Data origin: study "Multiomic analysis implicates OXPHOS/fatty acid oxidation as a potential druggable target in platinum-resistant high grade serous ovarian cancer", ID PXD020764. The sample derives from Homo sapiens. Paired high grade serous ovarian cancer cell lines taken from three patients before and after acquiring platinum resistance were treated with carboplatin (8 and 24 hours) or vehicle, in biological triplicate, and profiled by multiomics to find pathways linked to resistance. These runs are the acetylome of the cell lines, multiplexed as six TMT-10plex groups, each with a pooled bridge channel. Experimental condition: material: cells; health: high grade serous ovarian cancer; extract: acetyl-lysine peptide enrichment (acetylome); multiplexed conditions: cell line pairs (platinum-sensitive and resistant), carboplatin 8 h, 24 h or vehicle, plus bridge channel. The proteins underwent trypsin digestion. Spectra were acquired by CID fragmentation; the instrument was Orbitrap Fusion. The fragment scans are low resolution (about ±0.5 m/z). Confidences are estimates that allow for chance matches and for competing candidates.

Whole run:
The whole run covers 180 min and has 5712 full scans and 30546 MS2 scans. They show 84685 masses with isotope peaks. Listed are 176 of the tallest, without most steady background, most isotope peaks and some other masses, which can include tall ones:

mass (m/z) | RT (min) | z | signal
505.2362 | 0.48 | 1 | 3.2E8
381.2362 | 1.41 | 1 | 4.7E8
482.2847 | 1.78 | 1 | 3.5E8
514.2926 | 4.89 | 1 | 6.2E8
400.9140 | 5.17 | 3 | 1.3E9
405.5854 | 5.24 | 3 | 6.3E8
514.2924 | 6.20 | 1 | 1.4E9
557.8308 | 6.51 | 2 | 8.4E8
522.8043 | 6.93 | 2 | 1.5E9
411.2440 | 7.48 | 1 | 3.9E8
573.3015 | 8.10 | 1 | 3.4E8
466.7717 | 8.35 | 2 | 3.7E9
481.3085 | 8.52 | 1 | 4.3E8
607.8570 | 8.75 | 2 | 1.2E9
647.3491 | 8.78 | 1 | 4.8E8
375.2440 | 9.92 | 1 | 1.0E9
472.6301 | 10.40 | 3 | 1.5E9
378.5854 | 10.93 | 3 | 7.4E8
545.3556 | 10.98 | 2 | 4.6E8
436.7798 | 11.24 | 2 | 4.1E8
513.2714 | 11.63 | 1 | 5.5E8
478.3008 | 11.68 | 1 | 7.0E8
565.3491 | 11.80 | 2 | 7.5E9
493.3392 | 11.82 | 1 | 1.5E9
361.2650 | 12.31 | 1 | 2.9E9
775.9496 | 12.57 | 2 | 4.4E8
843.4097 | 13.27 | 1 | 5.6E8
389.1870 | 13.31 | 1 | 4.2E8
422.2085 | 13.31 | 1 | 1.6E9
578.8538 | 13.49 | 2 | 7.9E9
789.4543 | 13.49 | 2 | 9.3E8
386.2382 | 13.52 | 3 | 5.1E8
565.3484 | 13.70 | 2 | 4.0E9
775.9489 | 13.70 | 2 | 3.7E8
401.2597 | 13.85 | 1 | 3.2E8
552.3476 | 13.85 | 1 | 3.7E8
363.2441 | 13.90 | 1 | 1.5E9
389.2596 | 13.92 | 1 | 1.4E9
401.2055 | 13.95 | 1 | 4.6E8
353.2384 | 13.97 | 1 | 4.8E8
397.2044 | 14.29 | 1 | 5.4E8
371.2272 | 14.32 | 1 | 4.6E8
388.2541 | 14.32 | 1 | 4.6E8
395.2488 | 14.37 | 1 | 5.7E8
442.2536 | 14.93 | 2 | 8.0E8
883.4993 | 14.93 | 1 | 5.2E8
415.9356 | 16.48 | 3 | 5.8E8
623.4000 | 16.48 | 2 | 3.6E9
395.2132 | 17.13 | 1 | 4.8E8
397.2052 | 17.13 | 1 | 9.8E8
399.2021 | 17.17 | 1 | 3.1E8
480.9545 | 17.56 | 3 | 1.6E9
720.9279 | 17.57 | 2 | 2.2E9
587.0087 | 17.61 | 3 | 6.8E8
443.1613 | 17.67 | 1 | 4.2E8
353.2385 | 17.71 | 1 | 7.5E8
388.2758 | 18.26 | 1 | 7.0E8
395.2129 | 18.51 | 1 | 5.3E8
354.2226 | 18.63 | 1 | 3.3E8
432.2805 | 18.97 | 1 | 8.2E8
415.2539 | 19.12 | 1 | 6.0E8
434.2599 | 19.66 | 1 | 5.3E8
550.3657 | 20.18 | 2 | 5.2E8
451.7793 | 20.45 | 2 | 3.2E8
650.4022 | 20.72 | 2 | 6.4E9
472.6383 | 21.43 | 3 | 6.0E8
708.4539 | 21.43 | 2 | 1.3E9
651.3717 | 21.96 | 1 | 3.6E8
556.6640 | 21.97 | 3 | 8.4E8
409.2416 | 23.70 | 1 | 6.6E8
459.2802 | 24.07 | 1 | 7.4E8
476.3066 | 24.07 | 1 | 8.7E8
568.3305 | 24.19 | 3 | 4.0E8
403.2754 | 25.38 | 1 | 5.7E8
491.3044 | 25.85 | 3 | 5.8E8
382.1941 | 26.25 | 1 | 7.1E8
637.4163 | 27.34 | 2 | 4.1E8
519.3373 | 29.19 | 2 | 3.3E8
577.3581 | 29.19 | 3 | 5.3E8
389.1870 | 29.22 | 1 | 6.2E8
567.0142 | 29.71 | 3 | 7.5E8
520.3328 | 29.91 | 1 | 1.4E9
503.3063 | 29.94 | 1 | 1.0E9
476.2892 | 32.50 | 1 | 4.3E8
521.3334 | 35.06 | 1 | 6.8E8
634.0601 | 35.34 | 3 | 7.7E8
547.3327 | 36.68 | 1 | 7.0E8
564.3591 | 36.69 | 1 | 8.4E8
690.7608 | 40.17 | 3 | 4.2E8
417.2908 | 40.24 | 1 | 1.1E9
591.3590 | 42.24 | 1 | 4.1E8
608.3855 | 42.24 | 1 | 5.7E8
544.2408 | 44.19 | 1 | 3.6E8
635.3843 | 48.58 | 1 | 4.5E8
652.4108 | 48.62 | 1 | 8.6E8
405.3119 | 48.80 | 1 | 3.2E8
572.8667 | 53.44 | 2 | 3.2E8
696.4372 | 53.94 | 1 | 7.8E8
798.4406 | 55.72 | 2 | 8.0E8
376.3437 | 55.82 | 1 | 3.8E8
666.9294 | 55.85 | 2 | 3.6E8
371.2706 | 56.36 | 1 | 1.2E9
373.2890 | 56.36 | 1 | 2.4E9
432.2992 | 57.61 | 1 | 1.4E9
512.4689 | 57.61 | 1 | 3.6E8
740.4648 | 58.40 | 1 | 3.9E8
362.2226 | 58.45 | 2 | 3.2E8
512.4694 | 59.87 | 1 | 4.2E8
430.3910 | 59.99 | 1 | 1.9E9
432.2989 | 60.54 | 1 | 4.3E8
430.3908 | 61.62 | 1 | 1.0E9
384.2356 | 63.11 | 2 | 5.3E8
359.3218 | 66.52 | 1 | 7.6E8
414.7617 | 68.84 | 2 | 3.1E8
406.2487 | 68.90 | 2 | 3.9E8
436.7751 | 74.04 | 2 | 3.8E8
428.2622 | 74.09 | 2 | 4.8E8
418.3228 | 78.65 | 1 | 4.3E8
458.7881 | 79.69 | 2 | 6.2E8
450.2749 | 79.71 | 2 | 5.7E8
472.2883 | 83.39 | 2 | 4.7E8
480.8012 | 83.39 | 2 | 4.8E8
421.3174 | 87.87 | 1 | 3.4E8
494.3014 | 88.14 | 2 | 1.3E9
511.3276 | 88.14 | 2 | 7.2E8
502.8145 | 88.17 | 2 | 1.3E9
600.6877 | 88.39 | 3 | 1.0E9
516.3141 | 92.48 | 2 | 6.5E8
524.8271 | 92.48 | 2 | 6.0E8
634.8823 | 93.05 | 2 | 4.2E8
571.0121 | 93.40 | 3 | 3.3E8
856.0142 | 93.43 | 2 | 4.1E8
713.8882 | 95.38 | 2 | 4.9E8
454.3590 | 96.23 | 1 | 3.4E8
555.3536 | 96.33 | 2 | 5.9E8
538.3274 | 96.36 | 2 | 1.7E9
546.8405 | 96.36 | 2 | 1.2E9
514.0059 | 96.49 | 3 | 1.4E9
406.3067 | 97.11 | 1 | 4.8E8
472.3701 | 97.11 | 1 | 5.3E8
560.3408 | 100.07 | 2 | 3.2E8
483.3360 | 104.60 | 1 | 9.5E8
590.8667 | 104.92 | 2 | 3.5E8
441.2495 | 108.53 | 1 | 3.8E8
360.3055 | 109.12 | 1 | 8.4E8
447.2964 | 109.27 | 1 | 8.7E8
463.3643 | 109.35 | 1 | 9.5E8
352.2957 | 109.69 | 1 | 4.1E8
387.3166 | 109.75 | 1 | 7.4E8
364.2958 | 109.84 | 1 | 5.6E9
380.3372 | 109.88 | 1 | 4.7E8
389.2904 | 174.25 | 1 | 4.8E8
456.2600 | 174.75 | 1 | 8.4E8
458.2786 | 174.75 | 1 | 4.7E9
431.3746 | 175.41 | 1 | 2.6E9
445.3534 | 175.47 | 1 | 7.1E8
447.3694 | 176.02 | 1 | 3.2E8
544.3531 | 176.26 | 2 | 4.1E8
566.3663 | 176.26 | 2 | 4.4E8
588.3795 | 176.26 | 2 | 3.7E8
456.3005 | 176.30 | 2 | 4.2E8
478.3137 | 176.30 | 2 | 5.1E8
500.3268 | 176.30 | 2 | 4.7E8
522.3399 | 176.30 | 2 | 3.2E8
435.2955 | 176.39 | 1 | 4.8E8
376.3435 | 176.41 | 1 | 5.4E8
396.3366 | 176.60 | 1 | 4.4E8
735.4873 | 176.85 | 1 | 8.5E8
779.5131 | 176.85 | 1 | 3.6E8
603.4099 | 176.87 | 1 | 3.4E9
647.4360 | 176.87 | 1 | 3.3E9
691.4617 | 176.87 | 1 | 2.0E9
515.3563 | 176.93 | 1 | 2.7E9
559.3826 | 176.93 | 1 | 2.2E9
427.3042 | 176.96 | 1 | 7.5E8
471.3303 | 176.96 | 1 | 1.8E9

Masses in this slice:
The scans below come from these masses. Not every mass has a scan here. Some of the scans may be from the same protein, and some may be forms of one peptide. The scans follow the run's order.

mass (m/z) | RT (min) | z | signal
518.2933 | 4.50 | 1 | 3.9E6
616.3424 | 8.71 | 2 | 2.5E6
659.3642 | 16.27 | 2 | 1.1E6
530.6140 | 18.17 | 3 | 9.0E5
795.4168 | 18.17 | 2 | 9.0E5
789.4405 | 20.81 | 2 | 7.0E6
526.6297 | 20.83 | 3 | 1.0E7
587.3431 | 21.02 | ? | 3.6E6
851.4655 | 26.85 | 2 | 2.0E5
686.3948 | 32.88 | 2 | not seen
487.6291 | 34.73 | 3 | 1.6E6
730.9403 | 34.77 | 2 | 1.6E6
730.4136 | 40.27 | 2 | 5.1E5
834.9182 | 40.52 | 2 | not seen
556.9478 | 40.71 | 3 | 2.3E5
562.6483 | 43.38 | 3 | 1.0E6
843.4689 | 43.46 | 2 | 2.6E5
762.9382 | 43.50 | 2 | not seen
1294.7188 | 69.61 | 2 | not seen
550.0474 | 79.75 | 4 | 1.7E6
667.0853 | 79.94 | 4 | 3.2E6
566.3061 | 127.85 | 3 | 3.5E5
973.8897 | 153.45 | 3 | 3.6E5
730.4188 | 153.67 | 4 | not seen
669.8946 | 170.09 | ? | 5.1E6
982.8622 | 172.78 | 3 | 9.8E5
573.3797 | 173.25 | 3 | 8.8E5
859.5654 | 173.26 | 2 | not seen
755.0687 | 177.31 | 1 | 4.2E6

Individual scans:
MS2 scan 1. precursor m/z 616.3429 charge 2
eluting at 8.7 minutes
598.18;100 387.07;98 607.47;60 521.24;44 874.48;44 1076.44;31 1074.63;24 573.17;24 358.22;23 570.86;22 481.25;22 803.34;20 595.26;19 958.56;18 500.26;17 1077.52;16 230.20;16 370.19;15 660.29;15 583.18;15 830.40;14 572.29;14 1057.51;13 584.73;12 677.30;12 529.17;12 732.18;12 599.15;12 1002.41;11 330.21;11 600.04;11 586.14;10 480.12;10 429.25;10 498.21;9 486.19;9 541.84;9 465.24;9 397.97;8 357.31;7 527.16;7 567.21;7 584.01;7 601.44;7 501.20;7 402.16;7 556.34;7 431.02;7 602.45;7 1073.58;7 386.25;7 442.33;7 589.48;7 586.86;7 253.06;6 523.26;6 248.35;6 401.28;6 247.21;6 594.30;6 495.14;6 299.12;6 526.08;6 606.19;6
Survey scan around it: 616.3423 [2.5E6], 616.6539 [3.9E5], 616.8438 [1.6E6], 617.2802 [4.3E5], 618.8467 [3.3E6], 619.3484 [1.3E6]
Proposed peptide: [+229.1629]-QAAC[+57.0215]K[+42.0106]QVR (0.99)
Protein: Myosin-9 (MYH9, P35579)
Assignments: 330.21 a1 | 358.22 b1 | 401.28 a2 | 402.16 y3 | 429.25 b2 | 500.26 b3 | 501.20 b3 isotope | 572.29 y4 | 607.47 precursor-H2O^2 | 660.29 b4 | 803.34 y6 | 830.40 b5 | 874.48 y7 | 958.56 b6 | 1057.51 b7

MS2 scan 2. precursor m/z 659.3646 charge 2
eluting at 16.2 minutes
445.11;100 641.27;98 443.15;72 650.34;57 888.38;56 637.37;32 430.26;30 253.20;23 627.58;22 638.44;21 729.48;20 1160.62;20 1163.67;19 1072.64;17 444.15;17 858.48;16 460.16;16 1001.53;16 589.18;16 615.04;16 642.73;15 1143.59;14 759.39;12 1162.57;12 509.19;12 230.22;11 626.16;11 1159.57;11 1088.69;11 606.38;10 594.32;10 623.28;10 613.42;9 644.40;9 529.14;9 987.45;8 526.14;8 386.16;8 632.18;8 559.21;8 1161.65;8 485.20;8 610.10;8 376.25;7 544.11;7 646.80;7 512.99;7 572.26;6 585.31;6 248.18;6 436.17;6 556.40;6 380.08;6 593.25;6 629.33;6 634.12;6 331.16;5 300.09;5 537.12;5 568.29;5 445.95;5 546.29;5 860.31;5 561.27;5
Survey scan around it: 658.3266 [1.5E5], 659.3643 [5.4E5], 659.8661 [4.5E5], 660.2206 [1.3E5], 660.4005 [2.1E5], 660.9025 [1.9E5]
Proposed peptide: [+229.1629]-TEEK[+42.0106]EIAAR (0.99)
Protein: Transducin-like enhancer protein 4 (TLE4, Q04727)
Assignments: 300.09 y3-NH3 | 331.16 b1 | 430.26 y4 | 445.11 b5^2 | 460.16 b2 | 485.20 y8-H2O^2 | 559.21 y5 | 561.27 a3 | 589.18 b3 | 650.34 precursor-H2O^2 | 729.48 y6 | 759.39 b4 | 858.48 y7 | 888.38 b5 | 987.45 y8 | 1001.53 b6 | 1072.64 b7 | 1143.59 b8

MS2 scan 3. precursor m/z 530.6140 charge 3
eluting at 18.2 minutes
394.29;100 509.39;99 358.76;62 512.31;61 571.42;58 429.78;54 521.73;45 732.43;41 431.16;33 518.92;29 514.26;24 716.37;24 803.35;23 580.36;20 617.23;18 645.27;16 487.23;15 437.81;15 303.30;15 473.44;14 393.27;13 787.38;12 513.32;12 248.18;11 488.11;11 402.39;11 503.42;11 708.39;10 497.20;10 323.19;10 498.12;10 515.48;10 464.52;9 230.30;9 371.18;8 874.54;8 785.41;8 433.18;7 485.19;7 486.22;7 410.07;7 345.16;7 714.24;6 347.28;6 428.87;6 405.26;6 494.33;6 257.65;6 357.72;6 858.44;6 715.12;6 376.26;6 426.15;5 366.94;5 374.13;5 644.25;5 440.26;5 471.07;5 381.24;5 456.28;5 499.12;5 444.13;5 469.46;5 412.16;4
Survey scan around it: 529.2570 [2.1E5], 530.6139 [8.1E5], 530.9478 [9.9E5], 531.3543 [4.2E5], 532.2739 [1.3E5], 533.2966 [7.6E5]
Proposed peptide: [+229.1629]-GGK[+42.0106]MAAADSVQQR (0.99)
Protein: Serine/arginine repetitive matrix protein 1 (SRRM1, Q8IYB3)
Assignments: 257.65 b3^2 | 323.19 b4^2 | 358.76 b5^2 | 393.27 y7-H2O^2 | 394.29 b6^2 | 402.39 y7^2 | 429.78 b7^2 | 431.16 y3 | 437.81 y8^2 | 473.44 y9^2 | 487.23 b8^2 | 497.20 b3-NH3 | 512.31 y4-H2O | 513.32 y4-H2O isotope | 514.26 b3 | 521.73 b9-H2O^2 | 571.42 b10-H2O^2 | 580.36 b10^2 | 617.23 y5 | 644.25 b11^2 | 645.27 b4 | 708.39 b12^2 | 716.37 b5 | 732.43 y6 | 787.38 b6 | 803.35 y7 | 858.44 b7

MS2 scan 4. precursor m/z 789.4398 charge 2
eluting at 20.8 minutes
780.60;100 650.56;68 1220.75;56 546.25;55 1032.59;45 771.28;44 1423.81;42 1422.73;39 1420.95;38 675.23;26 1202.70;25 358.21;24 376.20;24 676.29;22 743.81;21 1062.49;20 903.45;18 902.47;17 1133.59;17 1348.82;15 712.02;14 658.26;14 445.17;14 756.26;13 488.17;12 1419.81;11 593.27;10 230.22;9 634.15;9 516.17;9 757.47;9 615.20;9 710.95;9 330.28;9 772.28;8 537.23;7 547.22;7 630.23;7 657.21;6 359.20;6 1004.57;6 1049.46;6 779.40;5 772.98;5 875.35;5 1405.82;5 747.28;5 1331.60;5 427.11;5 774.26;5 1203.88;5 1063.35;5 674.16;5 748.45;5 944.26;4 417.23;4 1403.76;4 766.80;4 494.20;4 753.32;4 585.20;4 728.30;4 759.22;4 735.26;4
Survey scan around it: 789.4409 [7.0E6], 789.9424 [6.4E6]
Proposed peptide: [+229.1629]-QSAC[+57.0215]NLEK[+42.0106]K[+229.1629] (0.99)
Protein: Myosin-9 (MYH9, P35579)
Assignments: 330.28 a1 | 358.21 b1 | 376.20 y1 | 417.23 a2 | 427.11 b2-H2O | 445.17 b2 | 488.17 a3 | 516.17 b3 | 546.25 y2 | 547.22 y2 isotope | 658.26 b4-H2O | 675.23 y3 | 780.60 precursor-H2O^2 | 875.35 a6 | 902.47 y5 | 903.45 b6 | 1004.57 a7 | 1032.59 b7 | 1062.49 y6 | 1063.35 y6 isotope | 1133.59 y7 | 1202.70 b8 or y8-H2O | 1220.75 y8

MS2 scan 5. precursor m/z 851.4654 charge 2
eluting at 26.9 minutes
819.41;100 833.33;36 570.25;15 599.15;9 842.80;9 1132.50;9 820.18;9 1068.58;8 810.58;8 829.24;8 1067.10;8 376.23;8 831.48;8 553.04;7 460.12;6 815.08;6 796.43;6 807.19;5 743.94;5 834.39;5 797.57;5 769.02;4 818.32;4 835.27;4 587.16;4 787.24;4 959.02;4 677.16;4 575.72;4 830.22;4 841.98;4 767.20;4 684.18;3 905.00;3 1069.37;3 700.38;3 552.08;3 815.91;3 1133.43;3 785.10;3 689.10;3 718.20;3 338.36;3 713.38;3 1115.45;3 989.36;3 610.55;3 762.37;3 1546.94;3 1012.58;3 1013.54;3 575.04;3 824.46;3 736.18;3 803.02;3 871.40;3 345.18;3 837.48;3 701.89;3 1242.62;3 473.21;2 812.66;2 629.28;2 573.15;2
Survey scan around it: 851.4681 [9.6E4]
Proposed peptide: [+229.1629]-DDIQK[+42.0106]M[+15.9949]NPPK[+229.1629] (0.90)
Protein: Myosin-9 (MYH9, P35579) (or a close relative)
Assignments: 345.18 b1 | 376.23 y1 | 460.12 b2 | 473.21 y2 | 570.25 y3 | 573.15 b3 | 831.48 y5 | 871.40 b5 | 1115.45 b7-NH3 | 1132.50 b7 | 1133.43 b7 isotope | 1242.62 y8

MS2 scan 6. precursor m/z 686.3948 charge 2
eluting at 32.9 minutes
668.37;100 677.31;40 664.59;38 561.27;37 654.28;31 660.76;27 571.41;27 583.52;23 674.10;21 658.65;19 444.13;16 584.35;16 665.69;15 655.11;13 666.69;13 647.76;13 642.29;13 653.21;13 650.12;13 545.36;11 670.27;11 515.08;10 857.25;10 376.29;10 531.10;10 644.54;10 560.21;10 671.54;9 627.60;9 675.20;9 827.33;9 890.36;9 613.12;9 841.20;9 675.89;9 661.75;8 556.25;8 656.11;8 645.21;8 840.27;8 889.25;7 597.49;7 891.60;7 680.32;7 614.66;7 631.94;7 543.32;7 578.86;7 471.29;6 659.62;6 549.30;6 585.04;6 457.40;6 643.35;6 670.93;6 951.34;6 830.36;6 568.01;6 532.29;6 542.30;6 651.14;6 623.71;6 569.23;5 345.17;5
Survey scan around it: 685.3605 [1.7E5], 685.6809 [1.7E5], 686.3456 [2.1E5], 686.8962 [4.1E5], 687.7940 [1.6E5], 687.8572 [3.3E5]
Proposed peptide: [+229.1629]-AAVAGLDK[+42.0106]AER (0.90)
Protein: Trifunctional purine biosynthetic protein adenosine-3 (GART, P22102)
Assignments: 471.29 b3 | 542.30 b4 | 545.36 y4 | 642.29 y5-H2O | 677.31 precursor-H2O^2 | 827.33 b7 | 830.36 y7

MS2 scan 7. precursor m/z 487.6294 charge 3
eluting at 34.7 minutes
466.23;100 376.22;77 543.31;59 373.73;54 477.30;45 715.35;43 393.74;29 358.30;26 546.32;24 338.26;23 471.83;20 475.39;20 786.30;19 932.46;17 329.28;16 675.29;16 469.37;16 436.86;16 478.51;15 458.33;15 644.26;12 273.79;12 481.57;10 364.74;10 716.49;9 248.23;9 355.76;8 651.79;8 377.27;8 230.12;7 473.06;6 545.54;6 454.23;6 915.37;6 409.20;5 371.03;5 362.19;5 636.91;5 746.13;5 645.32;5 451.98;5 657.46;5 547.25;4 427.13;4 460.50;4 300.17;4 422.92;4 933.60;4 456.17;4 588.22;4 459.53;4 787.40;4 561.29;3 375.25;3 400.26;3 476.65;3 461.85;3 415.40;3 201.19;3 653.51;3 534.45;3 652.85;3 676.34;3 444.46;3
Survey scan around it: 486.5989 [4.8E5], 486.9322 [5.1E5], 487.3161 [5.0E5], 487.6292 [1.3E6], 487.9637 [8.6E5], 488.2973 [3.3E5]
Proposed peptide: [+229.1629]-TVDVAAEK[+42.0106]K[+229.1629] (0.99)
Protein: SAP domain-containing ribonucleoprotein (SARNP, P82979)
Assignments: 338.26 y3^2 | 358.30 b5^2 | 364.74 y4-H2O^2 | 373.73 y4^2 | 376.22 y1 | 377.27 y1 isotope | 393.74 b6^2 | 409.20 y5^2 | 458.33 b7^2 | 481.57 precursor-H2O^3 | 543.31 b8^2 | 546.32 y2 | 547.25 y2 isotope | 644.26 b4 | 645.32 b4 isotope | 675.29 y3 | 676.34 y3 isotope | 715.35 b5 | 716.49 b5 isotope | 786.30 b6 | 787.40 b6 isotope | 915.37 b7

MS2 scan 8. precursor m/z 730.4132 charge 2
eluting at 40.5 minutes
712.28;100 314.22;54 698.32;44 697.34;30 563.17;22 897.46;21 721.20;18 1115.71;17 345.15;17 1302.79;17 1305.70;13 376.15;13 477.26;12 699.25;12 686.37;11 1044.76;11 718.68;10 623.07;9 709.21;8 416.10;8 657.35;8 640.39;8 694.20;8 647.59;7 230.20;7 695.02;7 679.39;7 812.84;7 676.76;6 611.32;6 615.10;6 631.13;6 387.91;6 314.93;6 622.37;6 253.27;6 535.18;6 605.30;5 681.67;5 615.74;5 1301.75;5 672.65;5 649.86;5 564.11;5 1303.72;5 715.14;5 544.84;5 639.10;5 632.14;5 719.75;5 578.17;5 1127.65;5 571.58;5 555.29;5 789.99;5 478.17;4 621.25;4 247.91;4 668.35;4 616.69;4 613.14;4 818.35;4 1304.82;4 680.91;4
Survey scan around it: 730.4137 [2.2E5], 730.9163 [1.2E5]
Proposed peptide: [+229.1629]-DAFYSK[+42.0106]TK[+229.1629] (0.98)
Protein: MBT domain-containing protein 1 (MBTD1, Q05BQ5)
Assignments: 345.15 b1 | 376.15 y1 | 416.10 b2 | 477.26 y2 | 478.17 y2 isotope | 535.18 a3 | 563.17 b3 | 564.11 b3 isotope | 698.32 a4 | 721.20 precursor-H2O^2 | 897.46 y5 | 1044.76 y6 | 1115.71 y7

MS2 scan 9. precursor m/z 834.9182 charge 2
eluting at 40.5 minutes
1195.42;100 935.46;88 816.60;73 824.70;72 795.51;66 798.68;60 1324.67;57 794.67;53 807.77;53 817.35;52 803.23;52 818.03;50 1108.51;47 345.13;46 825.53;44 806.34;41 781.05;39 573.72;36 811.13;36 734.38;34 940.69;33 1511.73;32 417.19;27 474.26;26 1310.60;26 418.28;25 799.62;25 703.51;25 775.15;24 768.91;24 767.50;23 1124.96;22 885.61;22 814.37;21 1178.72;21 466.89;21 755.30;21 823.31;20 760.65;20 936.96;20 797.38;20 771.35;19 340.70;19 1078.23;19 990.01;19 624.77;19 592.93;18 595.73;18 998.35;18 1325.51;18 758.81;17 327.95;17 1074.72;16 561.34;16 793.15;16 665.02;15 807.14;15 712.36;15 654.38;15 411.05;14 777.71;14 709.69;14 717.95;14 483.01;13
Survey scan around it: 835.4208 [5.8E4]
Proposed peptide: [+229.1629]-EDSSSAEFLEK[+42.0106]R (0.99)
Protein: Sorting nexin-1 (SNX1, Q13596)
Assignments: 345.13 y2 | 474.26 y3 or b2 | 561.34 b3 | 734.38 y5 | 806.34 b6 | 935.46 b7 | 1108.51 y9 | 1195.42 y10 | 1310.60 y11 | 1324.67 b10 | 1325.51 b10 isotope

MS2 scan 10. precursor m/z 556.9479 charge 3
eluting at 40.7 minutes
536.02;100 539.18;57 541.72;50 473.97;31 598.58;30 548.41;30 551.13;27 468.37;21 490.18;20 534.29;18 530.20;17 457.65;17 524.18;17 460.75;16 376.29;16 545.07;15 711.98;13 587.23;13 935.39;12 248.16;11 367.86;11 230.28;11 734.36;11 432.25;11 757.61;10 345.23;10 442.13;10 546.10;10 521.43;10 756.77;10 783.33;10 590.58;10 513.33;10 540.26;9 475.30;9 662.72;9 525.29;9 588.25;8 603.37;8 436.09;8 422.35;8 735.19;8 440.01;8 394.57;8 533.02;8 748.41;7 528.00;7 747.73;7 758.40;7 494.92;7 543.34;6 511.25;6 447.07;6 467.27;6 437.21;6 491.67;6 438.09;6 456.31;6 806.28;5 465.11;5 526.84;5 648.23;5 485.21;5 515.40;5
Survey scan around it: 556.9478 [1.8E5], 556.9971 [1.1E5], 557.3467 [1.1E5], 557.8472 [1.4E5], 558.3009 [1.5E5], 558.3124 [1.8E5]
Same neutral mass as scan 9, at another charge and at about the same time. Shared peaks include that scan's b6, b7, y2 and y5.
Proposed peptide: [+229.1629]-EDSSSAEFLEK[+42.0106]R (0.99)
Protein: Sorting nexin-1 (SNX1, Q13596)
Assignments: 345.23 y2 | 394.57 b6-H2O^2 | 432.25 y6^2 | 473.97 y3 or b2 | 511.25 y8^2 | 541.72 b8^2 | 551.13 precursor-H2O^3 | 587.23 y4 | 598.58 y10^2 or b9^2 | 648.23 b4 | 662.72 b10^2 | 734.36 y5 | 747.73 b11^2 | 806.28 b6 | 935.39 b7

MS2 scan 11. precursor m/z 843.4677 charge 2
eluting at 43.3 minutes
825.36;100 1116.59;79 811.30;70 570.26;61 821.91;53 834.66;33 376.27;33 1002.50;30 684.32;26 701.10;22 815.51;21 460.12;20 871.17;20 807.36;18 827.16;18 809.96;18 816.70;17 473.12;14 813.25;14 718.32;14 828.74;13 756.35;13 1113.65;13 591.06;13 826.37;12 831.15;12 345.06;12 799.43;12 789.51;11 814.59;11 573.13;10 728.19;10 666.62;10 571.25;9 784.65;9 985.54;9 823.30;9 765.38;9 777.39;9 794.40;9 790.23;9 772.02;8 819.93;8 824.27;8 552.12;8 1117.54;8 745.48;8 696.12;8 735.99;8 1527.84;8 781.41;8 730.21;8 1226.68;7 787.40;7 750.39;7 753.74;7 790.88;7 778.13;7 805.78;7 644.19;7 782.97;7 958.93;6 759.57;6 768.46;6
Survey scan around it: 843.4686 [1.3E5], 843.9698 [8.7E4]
Compared with scan 5, this peptide measures about 16.00 Da lighter. Recurring here: scan 5's b1, b2, b3, b5, y1, y2 and y3. Shifted by that mass: that scan's b7 to 1116.59, y5 to 815.51, y8 to 1226.68.
Proposed peptide: [+229.1629]-DDIQK[+42.0106]MNPPK[+229.1629] (0.99)
Protein: Myosin-9 (MYH9, P35579) (or a close relative)
Assignments: 345.06 b1 | 376.27 y1 | 460.12 b2 | 473.12 y2 | 570.26 y3 | 571.25 y3 isotope | 573.13 b3 | 684.32 y4 or b4-NH3 | 701.10 b4 | 815.51 y5 | 834.66 precursor-H2O^2 | 871.17 b5 | 985.54 y6 | 1002.50 b6 | 1113.65 y7 | 1116.59 b7 | 1117.54 b7 isotope | 1226.68 y8

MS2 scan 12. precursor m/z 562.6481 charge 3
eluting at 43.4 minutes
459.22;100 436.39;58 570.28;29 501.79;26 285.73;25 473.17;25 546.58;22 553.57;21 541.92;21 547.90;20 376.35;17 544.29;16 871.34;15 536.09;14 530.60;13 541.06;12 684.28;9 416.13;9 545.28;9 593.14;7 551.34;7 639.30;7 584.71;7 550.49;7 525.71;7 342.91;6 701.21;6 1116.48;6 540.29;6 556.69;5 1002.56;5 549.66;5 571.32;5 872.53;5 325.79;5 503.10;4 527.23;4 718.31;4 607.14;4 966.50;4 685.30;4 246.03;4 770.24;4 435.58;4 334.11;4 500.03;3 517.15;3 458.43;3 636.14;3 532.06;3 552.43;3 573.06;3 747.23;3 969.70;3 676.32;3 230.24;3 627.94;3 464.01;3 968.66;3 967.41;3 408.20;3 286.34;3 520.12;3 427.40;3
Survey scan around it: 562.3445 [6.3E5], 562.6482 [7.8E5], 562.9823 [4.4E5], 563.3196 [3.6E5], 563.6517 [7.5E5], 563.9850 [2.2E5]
The same neutral mass as scan 11, at another charge and at about the same time. The peaks in common include that scan's b4, b5, b7, y1, y2 and y3.
Proposed peptide: [+229.1629]-DDIQK[+42.0106]MNPPK[+229.1629] (0.99)
Protein: Myosin-9 (MYH9, P35579) (or a close relative)
Assignments: 285.73 y3^2 | 376.35 y1 | 408.20 y5^2 | 436.39 b5^2 | 473.17 y2 | 501.79 b6^2 | 570.28 y3 | 571.32 y3 isotope | 684.28 y4 | 685.30 y4 isotope | 701.21 b4 | 871.34 b5 | 872.53 b5 isotope | 1116.48 b7

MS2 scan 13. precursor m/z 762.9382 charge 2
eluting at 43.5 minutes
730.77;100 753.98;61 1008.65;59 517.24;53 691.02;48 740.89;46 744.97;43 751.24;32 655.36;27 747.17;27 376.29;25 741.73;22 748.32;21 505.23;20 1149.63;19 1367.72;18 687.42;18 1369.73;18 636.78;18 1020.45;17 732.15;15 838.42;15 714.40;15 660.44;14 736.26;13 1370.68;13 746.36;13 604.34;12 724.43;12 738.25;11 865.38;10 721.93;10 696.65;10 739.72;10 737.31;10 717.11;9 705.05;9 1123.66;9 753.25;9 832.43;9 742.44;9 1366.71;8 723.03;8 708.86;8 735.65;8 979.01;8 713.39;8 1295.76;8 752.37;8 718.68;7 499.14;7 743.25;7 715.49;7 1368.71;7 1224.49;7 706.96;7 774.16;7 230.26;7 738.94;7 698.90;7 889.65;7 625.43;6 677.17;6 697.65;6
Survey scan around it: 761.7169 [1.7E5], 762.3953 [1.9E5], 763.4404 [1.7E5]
Proposed peptide: [+229.1629]-ATDK[+42.0106]SFVEK[+229.1629] (0.99)
Protein: Myosin-9 (MYH9, P35579) (or a close relative)
Assignments: 376.29 y1 | 499.14 b3-H2O | 505.23 y2 | 517.24 b3 | 604.34 y3 | 687.42 b4 | 746.36 a5 | 751.24 y4 | 752.37 y4 isotope | 753.98 precursor-H2O^2 | 774.16 b5 | 838.42 y5 | 1008.65 y6 | 1020.45 b7 | 1123.66 y7 | 1149.63 b8 | 1224.49 y8

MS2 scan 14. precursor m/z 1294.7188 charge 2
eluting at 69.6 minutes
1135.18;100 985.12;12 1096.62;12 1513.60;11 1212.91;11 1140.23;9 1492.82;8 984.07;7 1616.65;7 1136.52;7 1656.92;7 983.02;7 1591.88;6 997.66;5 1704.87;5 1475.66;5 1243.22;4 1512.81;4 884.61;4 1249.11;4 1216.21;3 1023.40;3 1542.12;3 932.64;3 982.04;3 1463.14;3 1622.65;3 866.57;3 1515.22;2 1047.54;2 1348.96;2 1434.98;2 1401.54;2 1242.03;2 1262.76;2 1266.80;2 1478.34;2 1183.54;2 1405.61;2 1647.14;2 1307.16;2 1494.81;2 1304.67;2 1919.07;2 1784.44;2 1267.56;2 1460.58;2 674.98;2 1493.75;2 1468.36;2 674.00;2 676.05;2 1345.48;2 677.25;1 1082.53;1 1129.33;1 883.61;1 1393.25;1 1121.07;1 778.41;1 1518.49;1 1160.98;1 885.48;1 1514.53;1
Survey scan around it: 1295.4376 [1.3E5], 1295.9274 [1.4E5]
Proposed peptide: [+229.1629]-AAQK[+42.0106]TLLVSTSAVDNNEAQK[+229.1629] (0.90)
Protein: RNA-binding protein 26 (RBM26, Q5T8P6)
Assignments: 866.57 b6-H2O | 884.61 b6 | 885.48 b6 isotope | 932.64 y6 | 997.66 b7 | 1047.54 y7 | 1096.62 b8 | 1266.80 b10-H2O | 1405.61 y11 | 1475.66 y12-NH3 | 1492.82 y12 | 1493.75 y12 isotope | 1542.12 b13 | 1591.88 y13 | 1656.92 b14 | 1704.87 y14

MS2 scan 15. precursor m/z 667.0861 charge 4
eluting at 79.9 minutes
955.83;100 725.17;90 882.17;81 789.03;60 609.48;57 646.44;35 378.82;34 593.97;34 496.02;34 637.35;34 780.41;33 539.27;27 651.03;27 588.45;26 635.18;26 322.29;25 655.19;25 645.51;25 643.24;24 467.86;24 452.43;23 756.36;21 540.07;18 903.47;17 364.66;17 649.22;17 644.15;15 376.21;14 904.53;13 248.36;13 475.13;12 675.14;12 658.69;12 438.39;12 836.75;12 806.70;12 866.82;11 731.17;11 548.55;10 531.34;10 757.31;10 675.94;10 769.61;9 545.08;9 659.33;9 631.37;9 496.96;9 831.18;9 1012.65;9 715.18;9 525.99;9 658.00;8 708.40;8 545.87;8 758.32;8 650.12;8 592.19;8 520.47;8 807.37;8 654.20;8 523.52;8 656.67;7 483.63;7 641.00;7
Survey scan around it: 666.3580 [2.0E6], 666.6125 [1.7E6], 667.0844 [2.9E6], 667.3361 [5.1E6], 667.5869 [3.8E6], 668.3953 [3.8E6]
Proposed peptide: no peptide assigned

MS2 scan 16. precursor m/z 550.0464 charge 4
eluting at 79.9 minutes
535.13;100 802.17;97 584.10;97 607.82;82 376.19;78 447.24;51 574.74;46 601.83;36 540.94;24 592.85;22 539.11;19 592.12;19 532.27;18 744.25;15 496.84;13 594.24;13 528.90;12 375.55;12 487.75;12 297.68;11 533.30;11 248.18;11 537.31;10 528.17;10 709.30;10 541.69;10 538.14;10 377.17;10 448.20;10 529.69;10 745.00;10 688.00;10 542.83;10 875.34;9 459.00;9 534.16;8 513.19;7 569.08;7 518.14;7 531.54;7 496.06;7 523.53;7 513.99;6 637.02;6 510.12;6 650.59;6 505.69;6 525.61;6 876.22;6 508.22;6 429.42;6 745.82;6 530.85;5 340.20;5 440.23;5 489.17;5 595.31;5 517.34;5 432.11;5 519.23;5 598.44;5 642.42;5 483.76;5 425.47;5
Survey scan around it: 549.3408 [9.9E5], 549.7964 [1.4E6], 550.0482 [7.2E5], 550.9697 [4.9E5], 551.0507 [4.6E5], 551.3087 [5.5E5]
Proposed peptide: [+42.0106]-EFDC[+57.0215]EGLRRLLGK[+42.0106]YK[+229.1629] (0.65) / [+229.1629]-PGFYHGHVSYLDFAK[+229.1629] picked at isotope +1 (0.15)
The evidence is split between these peptides.
Protein: Ubiquitin-conjugating enzyme E2 variant 3 (UEVLD, Q8IX04), if the peptide is right
Assignments (first sequence): 376.19 y1 | 377.17 y1 isotope | 447.24 b7^2 | 496.84 y6^2 or b12^3 | 539.11 y2 | 574.74 y7^2 | 594.24 b4 or b9-H2O^2 | 709.30 y3 | 745.00 b12^2 | 802.17 y11^2

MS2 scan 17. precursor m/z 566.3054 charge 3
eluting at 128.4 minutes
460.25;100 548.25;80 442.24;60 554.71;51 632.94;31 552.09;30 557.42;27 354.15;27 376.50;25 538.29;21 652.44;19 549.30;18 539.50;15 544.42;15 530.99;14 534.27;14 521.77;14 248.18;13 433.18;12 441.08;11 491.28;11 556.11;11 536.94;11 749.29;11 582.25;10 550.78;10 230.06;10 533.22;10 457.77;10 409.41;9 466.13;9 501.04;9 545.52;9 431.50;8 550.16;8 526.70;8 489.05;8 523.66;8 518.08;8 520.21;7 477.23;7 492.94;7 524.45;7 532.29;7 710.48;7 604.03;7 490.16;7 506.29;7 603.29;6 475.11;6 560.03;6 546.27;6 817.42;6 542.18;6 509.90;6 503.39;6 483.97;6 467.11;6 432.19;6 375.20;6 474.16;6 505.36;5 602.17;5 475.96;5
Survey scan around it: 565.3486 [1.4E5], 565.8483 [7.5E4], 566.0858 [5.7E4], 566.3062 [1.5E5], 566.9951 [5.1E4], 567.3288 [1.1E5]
Proposed peptide: [+229.1629]-DWAFINTNIFAR (0.90)
Protein: Ribosome biogenesis protein SLX9 homolog (SLX9, Q9NSI2)
Assignments: 506.29 y4 | 548.25 y9^2 | 603.29 y5-NH3 | 749.29 b4

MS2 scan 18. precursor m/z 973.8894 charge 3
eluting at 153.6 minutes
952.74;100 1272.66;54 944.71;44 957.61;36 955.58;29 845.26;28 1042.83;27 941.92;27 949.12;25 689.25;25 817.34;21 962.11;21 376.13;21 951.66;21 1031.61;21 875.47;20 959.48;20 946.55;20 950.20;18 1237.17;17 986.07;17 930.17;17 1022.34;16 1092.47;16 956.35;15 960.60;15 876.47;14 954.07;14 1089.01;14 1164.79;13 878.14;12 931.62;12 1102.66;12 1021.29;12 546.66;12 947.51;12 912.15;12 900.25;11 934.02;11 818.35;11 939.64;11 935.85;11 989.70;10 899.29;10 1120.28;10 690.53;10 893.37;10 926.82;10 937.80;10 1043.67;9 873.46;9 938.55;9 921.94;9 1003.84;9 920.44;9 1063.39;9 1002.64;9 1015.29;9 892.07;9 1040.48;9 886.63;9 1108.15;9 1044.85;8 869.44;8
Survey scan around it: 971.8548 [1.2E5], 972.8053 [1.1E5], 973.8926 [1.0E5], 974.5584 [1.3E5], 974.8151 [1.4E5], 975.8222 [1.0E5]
Proposed peptide: [+229.1629]-QPLVAK[+42.0106]LAAYAQYQATLQNQAK[+229.1629] picked at isotope +1 (0.95)
Protein: MBT domain-containing protein 1 (MBTD1, Q05BQ5)
Assignments: 376.13 y1 | 689.25 y4 | 817.34 y5 | 818.35 y5 isotope | 944.71 b15^2 | 1031.61 y7 | 1092.47 b8 | 1102.66 y8 | 1272.66 b21^2

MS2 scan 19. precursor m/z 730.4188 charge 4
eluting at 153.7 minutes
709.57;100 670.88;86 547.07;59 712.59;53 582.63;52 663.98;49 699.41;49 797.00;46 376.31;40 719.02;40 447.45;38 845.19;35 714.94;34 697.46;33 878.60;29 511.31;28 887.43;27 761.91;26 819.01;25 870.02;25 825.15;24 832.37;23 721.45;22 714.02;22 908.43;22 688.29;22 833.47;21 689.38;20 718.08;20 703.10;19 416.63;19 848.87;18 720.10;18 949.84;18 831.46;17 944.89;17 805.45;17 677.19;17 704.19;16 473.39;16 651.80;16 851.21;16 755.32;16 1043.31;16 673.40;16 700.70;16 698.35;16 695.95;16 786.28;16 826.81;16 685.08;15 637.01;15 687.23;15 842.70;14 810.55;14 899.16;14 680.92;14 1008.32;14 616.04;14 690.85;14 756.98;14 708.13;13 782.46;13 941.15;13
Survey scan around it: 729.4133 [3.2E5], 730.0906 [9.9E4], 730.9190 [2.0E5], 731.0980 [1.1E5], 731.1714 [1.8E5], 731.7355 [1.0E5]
Proposed peptide: [+229.1629]-QPLVAK[+42.0106]LAAYAQYQATLQNQAK[+229.1629] (0.99)
Protein: MBT domain-containing protein 1 (MBTD1, Q05BQ5)
Assignments: 376.31 y1 | 447.45 y2 | 511.31 b7^2 | 547.07 b8^2 | 582.63 b9^2 | 616.04 y9^2 | 663.98 b10^2 | 697.46 y10^2 | 699.41 b11^2 | 721.45 b5-NH3 | 797.00 y12^2 | 845.19 b13^2 | 878.60 y13^2 | 944.89 b15^2 | 949.84 y15^2

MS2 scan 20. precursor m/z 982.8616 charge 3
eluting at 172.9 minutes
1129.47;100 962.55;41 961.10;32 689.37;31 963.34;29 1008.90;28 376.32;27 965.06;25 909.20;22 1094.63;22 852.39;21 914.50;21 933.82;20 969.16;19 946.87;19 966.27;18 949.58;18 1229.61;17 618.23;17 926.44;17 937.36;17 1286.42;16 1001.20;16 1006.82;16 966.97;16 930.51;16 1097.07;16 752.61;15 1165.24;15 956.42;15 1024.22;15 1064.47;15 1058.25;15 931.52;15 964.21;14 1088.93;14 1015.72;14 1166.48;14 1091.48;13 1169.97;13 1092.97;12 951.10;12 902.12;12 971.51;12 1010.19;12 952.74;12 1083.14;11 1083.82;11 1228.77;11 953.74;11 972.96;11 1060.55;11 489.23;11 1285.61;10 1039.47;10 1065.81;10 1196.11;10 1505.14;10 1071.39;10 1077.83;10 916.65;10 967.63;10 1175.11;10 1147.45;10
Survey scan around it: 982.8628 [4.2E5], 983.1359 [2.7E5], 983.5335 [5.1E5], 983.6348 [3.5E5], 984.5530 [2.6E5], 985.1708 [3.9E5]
Proposed peptide: [+229.1629]-LEGDSTDLSDQIAELQAQIAELK[+229.1629] picked at isotope +1 (0.85)
Protein: Myosin-9 (MYH9, P35579)
Assignments: 376.32 y1 | 489.23 y2 | 618.23 y3 | 689.37 y4 | 752.61 b12^2 | 852.39 b14^2 | 909.20 b15^2 | 930.51 y6 | 972.96 b16^2 | 1060.55 b8 | 1129.47 y8 | 1147.45 b9 | 1285.61 b22^2

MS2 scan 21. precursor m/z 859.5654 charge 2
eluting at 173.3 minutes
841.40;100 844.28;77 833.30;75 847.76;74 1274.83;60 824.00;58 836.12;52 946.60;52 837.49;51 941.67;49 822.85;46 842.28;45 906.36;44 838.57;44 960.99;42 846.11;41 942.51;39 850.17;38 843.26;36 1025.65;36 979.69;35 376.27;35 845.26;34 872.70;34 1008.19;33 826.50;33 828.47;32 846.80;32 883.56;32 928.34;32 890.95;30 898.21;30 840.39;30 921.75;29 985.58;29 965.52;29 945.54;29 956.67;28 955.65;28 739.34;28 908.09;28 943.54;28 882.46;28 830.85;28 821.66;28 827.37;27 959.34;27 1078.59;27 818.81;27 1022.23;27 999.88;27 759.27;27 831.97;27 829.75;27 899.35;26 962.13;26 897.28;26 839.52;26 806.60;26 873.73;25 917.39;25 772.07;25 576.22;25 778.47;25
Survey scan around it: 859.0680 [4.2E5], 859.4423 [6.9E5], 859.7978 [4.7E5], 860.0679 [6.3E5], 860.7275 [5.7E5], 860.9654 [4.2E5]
Proposed peptide: [+229.1629]-TLPVLLLYSIK[+229.1629] (0.90)
Protein: Dual E2 ubiquitin-conjugating enzyme/E3 ubiquitin-protein ligase BIRC6 (BIRC6, Q9NR09)
Assignments: 376.27 y1 | 576.22 y3 | 739.34 y4 | 965.52 y6 | 979.69 b7 | 1078.59 y7 | 1274.83 y9

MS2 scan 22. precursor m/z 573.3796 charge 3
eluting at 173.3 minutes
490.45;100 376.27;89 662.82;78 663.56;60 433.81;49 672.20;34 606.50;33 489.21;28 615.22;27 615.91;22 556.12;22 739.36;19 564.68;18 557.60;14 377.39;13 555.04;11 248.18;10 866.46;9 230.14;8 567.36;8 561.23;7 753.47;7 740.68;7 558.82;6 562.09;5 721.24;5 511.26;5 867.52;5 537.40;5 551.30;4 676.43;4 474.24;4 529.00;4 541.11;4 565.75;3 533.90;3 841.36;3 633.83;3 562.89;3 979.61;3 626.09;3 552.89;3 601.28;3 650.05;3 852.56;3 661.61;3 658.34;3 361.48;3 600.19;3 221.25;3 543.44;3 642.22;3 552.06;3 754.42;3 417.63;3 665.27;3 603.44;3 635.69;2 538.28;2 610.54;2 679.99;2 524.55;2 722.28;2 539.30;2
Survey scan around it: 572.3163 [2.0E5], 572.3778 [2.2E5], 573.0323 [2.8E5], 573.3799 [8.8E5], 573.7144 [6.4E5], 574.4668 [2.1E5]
The same neutral mass as scan 21, in a different charge state and at about the same time. Recurring here: scan 21's b7, y1 and y4.
Proposed peptide: [+229.1629]-TLPVLLLYSIK[+229.1629] (0.99)
Protein: Dual E2 ubiquitin-conjugating enzyme/E3 ubiquitin-protein ligase BIRC6 (BIRC6, Q9NR09)
Assignments: 376.27 y1 | 433.81 b6^2 | 489.21 y2 | 490.45 b7^2 | 606.50 b9-H2O^2 | 615.22 b9^2 | 662.82 b10-H2O^2 | 672.20 b10^2 | 739.36 y4 | 753.47 b5 | 754.42 b5 isotope | 852.56 y5 | 866.46 b6 | 867.52 b6 isotope | 979.61 b7

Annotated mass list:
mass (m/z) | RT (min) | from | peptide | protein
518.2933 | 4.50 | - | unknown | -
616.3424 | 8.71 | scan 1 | [+229.1629]-QAAC[+57.0215]K[+42.0106]QVR | MYH9
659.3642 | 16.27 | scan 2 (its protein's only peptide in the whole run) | [+229.1629]-TEEK[+42.0106]EIAAR | TLE4 (rests on one peptide)
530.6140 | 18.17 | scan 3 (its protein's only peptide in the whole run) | [+229.1629]-GGK[+42.0106]MAAADSVQQR | SRRM1 (rests on one peptide)
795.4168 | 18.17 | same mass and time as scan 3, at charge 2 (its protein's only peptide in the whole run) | [+229.1629]-GGK[+42.0106]MAAADSVQQR | SRRM1 (rests on one peptide)
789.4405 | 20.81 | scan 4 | [+229.1629]-QSAC[+57.0215]NLEK[+42.0106]K[+229.1629] | MYH9
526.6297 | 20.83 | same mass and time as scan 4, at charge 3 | [+229.1629]-QSAC[+57.0215]NLEK[+42.0106]K[+229.1629] | MYH9
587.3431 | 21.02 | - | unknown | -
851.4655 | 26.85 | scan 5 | [+229.1629]-DDIQK[+42.0106]M[+15.9949]NPPK[+229.1629] | MYH9 (or a close relative)
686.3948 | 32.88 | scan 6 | [+229.1629]-AAVAGLDK[+42.0106]AER | GART
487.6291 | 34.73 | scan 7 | [+229.1629]-TVDVAAEK[+42.0106]K[+229.1629] | SARNP
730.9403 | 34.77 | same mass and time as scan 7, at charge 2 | [+229.1629]-TVDVAAEK[+42.0106]K[+229.1629] | SARNP
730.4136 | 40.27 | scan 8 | [+229.1629]-DAFYSK[+42.0106]TK[+229.1629] | MBTD1
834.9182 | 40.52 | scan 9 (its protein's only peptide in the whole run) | [+229.1629]-EDSSSAEFLEK[+42.0106]R | SNX1 (rests on one peptide)
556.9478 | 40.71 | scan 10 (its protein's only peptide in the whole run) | [+229.1629]-EDSSSAEFLEK[+42.0106]R | SNX1 (rests on one peptide)
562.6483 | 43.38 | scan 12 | [+229.1629]-DDIQK[+42.0106]MNPPK[+229.1629] | MYH9 (or a close relative)
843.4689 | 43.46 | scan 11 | [+229.1629]-DDIQK[+42.0106]MNPPK[+229.1629] | MYH9 (or a close relative)
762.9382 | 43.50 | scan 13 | [+229.1629]-ATDK[+42.0106]SFVEK[+229.1629] | MYH9 (or a close relative)
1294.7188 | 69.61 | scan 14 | [+229.1629]-AAQK[+42.0106]TLLVSTSAVDNNEAQK[+229.1629] | RBM26
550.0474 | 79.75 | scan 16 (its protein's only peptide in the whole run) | [+42.0106]-EFDC[+57.0215]EGLRRLLGK[+42.0106]YK[+229.1629] (uncertain) | UEVLD, if the peptide is right (rests on one peptide)
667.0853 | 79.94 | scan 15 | unknown | -
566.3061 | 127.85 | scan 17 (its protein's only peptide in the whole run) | [+229.1629]-DWAFINTNIFAR | SLX9 (rests on one peptide)
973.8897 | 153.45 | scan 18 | [+229.1629]-QPLVAK[+42.0106]LAAYAQYQATLQNQAK[+229.1629] picked at isotope +1 | MBTD1
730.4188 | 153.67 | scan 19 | [+229.1629]-QPLVAK[+42.0106]LAAYAQYQATLQNQAK[+229.1629] | MBTD1
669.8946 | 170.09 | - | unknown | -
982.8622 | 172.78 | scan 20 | [+229.1629]-LEGDSTDLSDQIAELQAQIAELK[+229.1629] picked at isotope +1 | MYH9
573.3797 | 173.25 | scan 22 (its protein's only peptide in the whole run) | [+229.1629]-TLPVLLLYSIK[+229.1629] | BIRC6 (rests on one peptide)
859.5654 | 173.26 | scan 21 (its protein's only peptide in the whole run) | [+229.1629]-TLPVLLLYSIK[+229.1629] | BIRC6 (rests on one peptide)
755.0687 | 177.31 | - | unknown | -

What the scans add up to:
- Scans 1, 4, 5, 11, 12, 13 and 20: 5 peptides of Myosin-9 (MYH9, P35579). These scans cover residues 70-79, 537-545, 1053-1075, 1434-1442 and 1831-1838 of its 1960 residues. 2 of the peptides could also come from a close relative.
- Scans 8, 18 and 19: 2 peptides of MBT domain-containing protein 1 (MBTD1, Q05BQ5). These scans cover residues 64-71 and 110-131 of its 628 residues.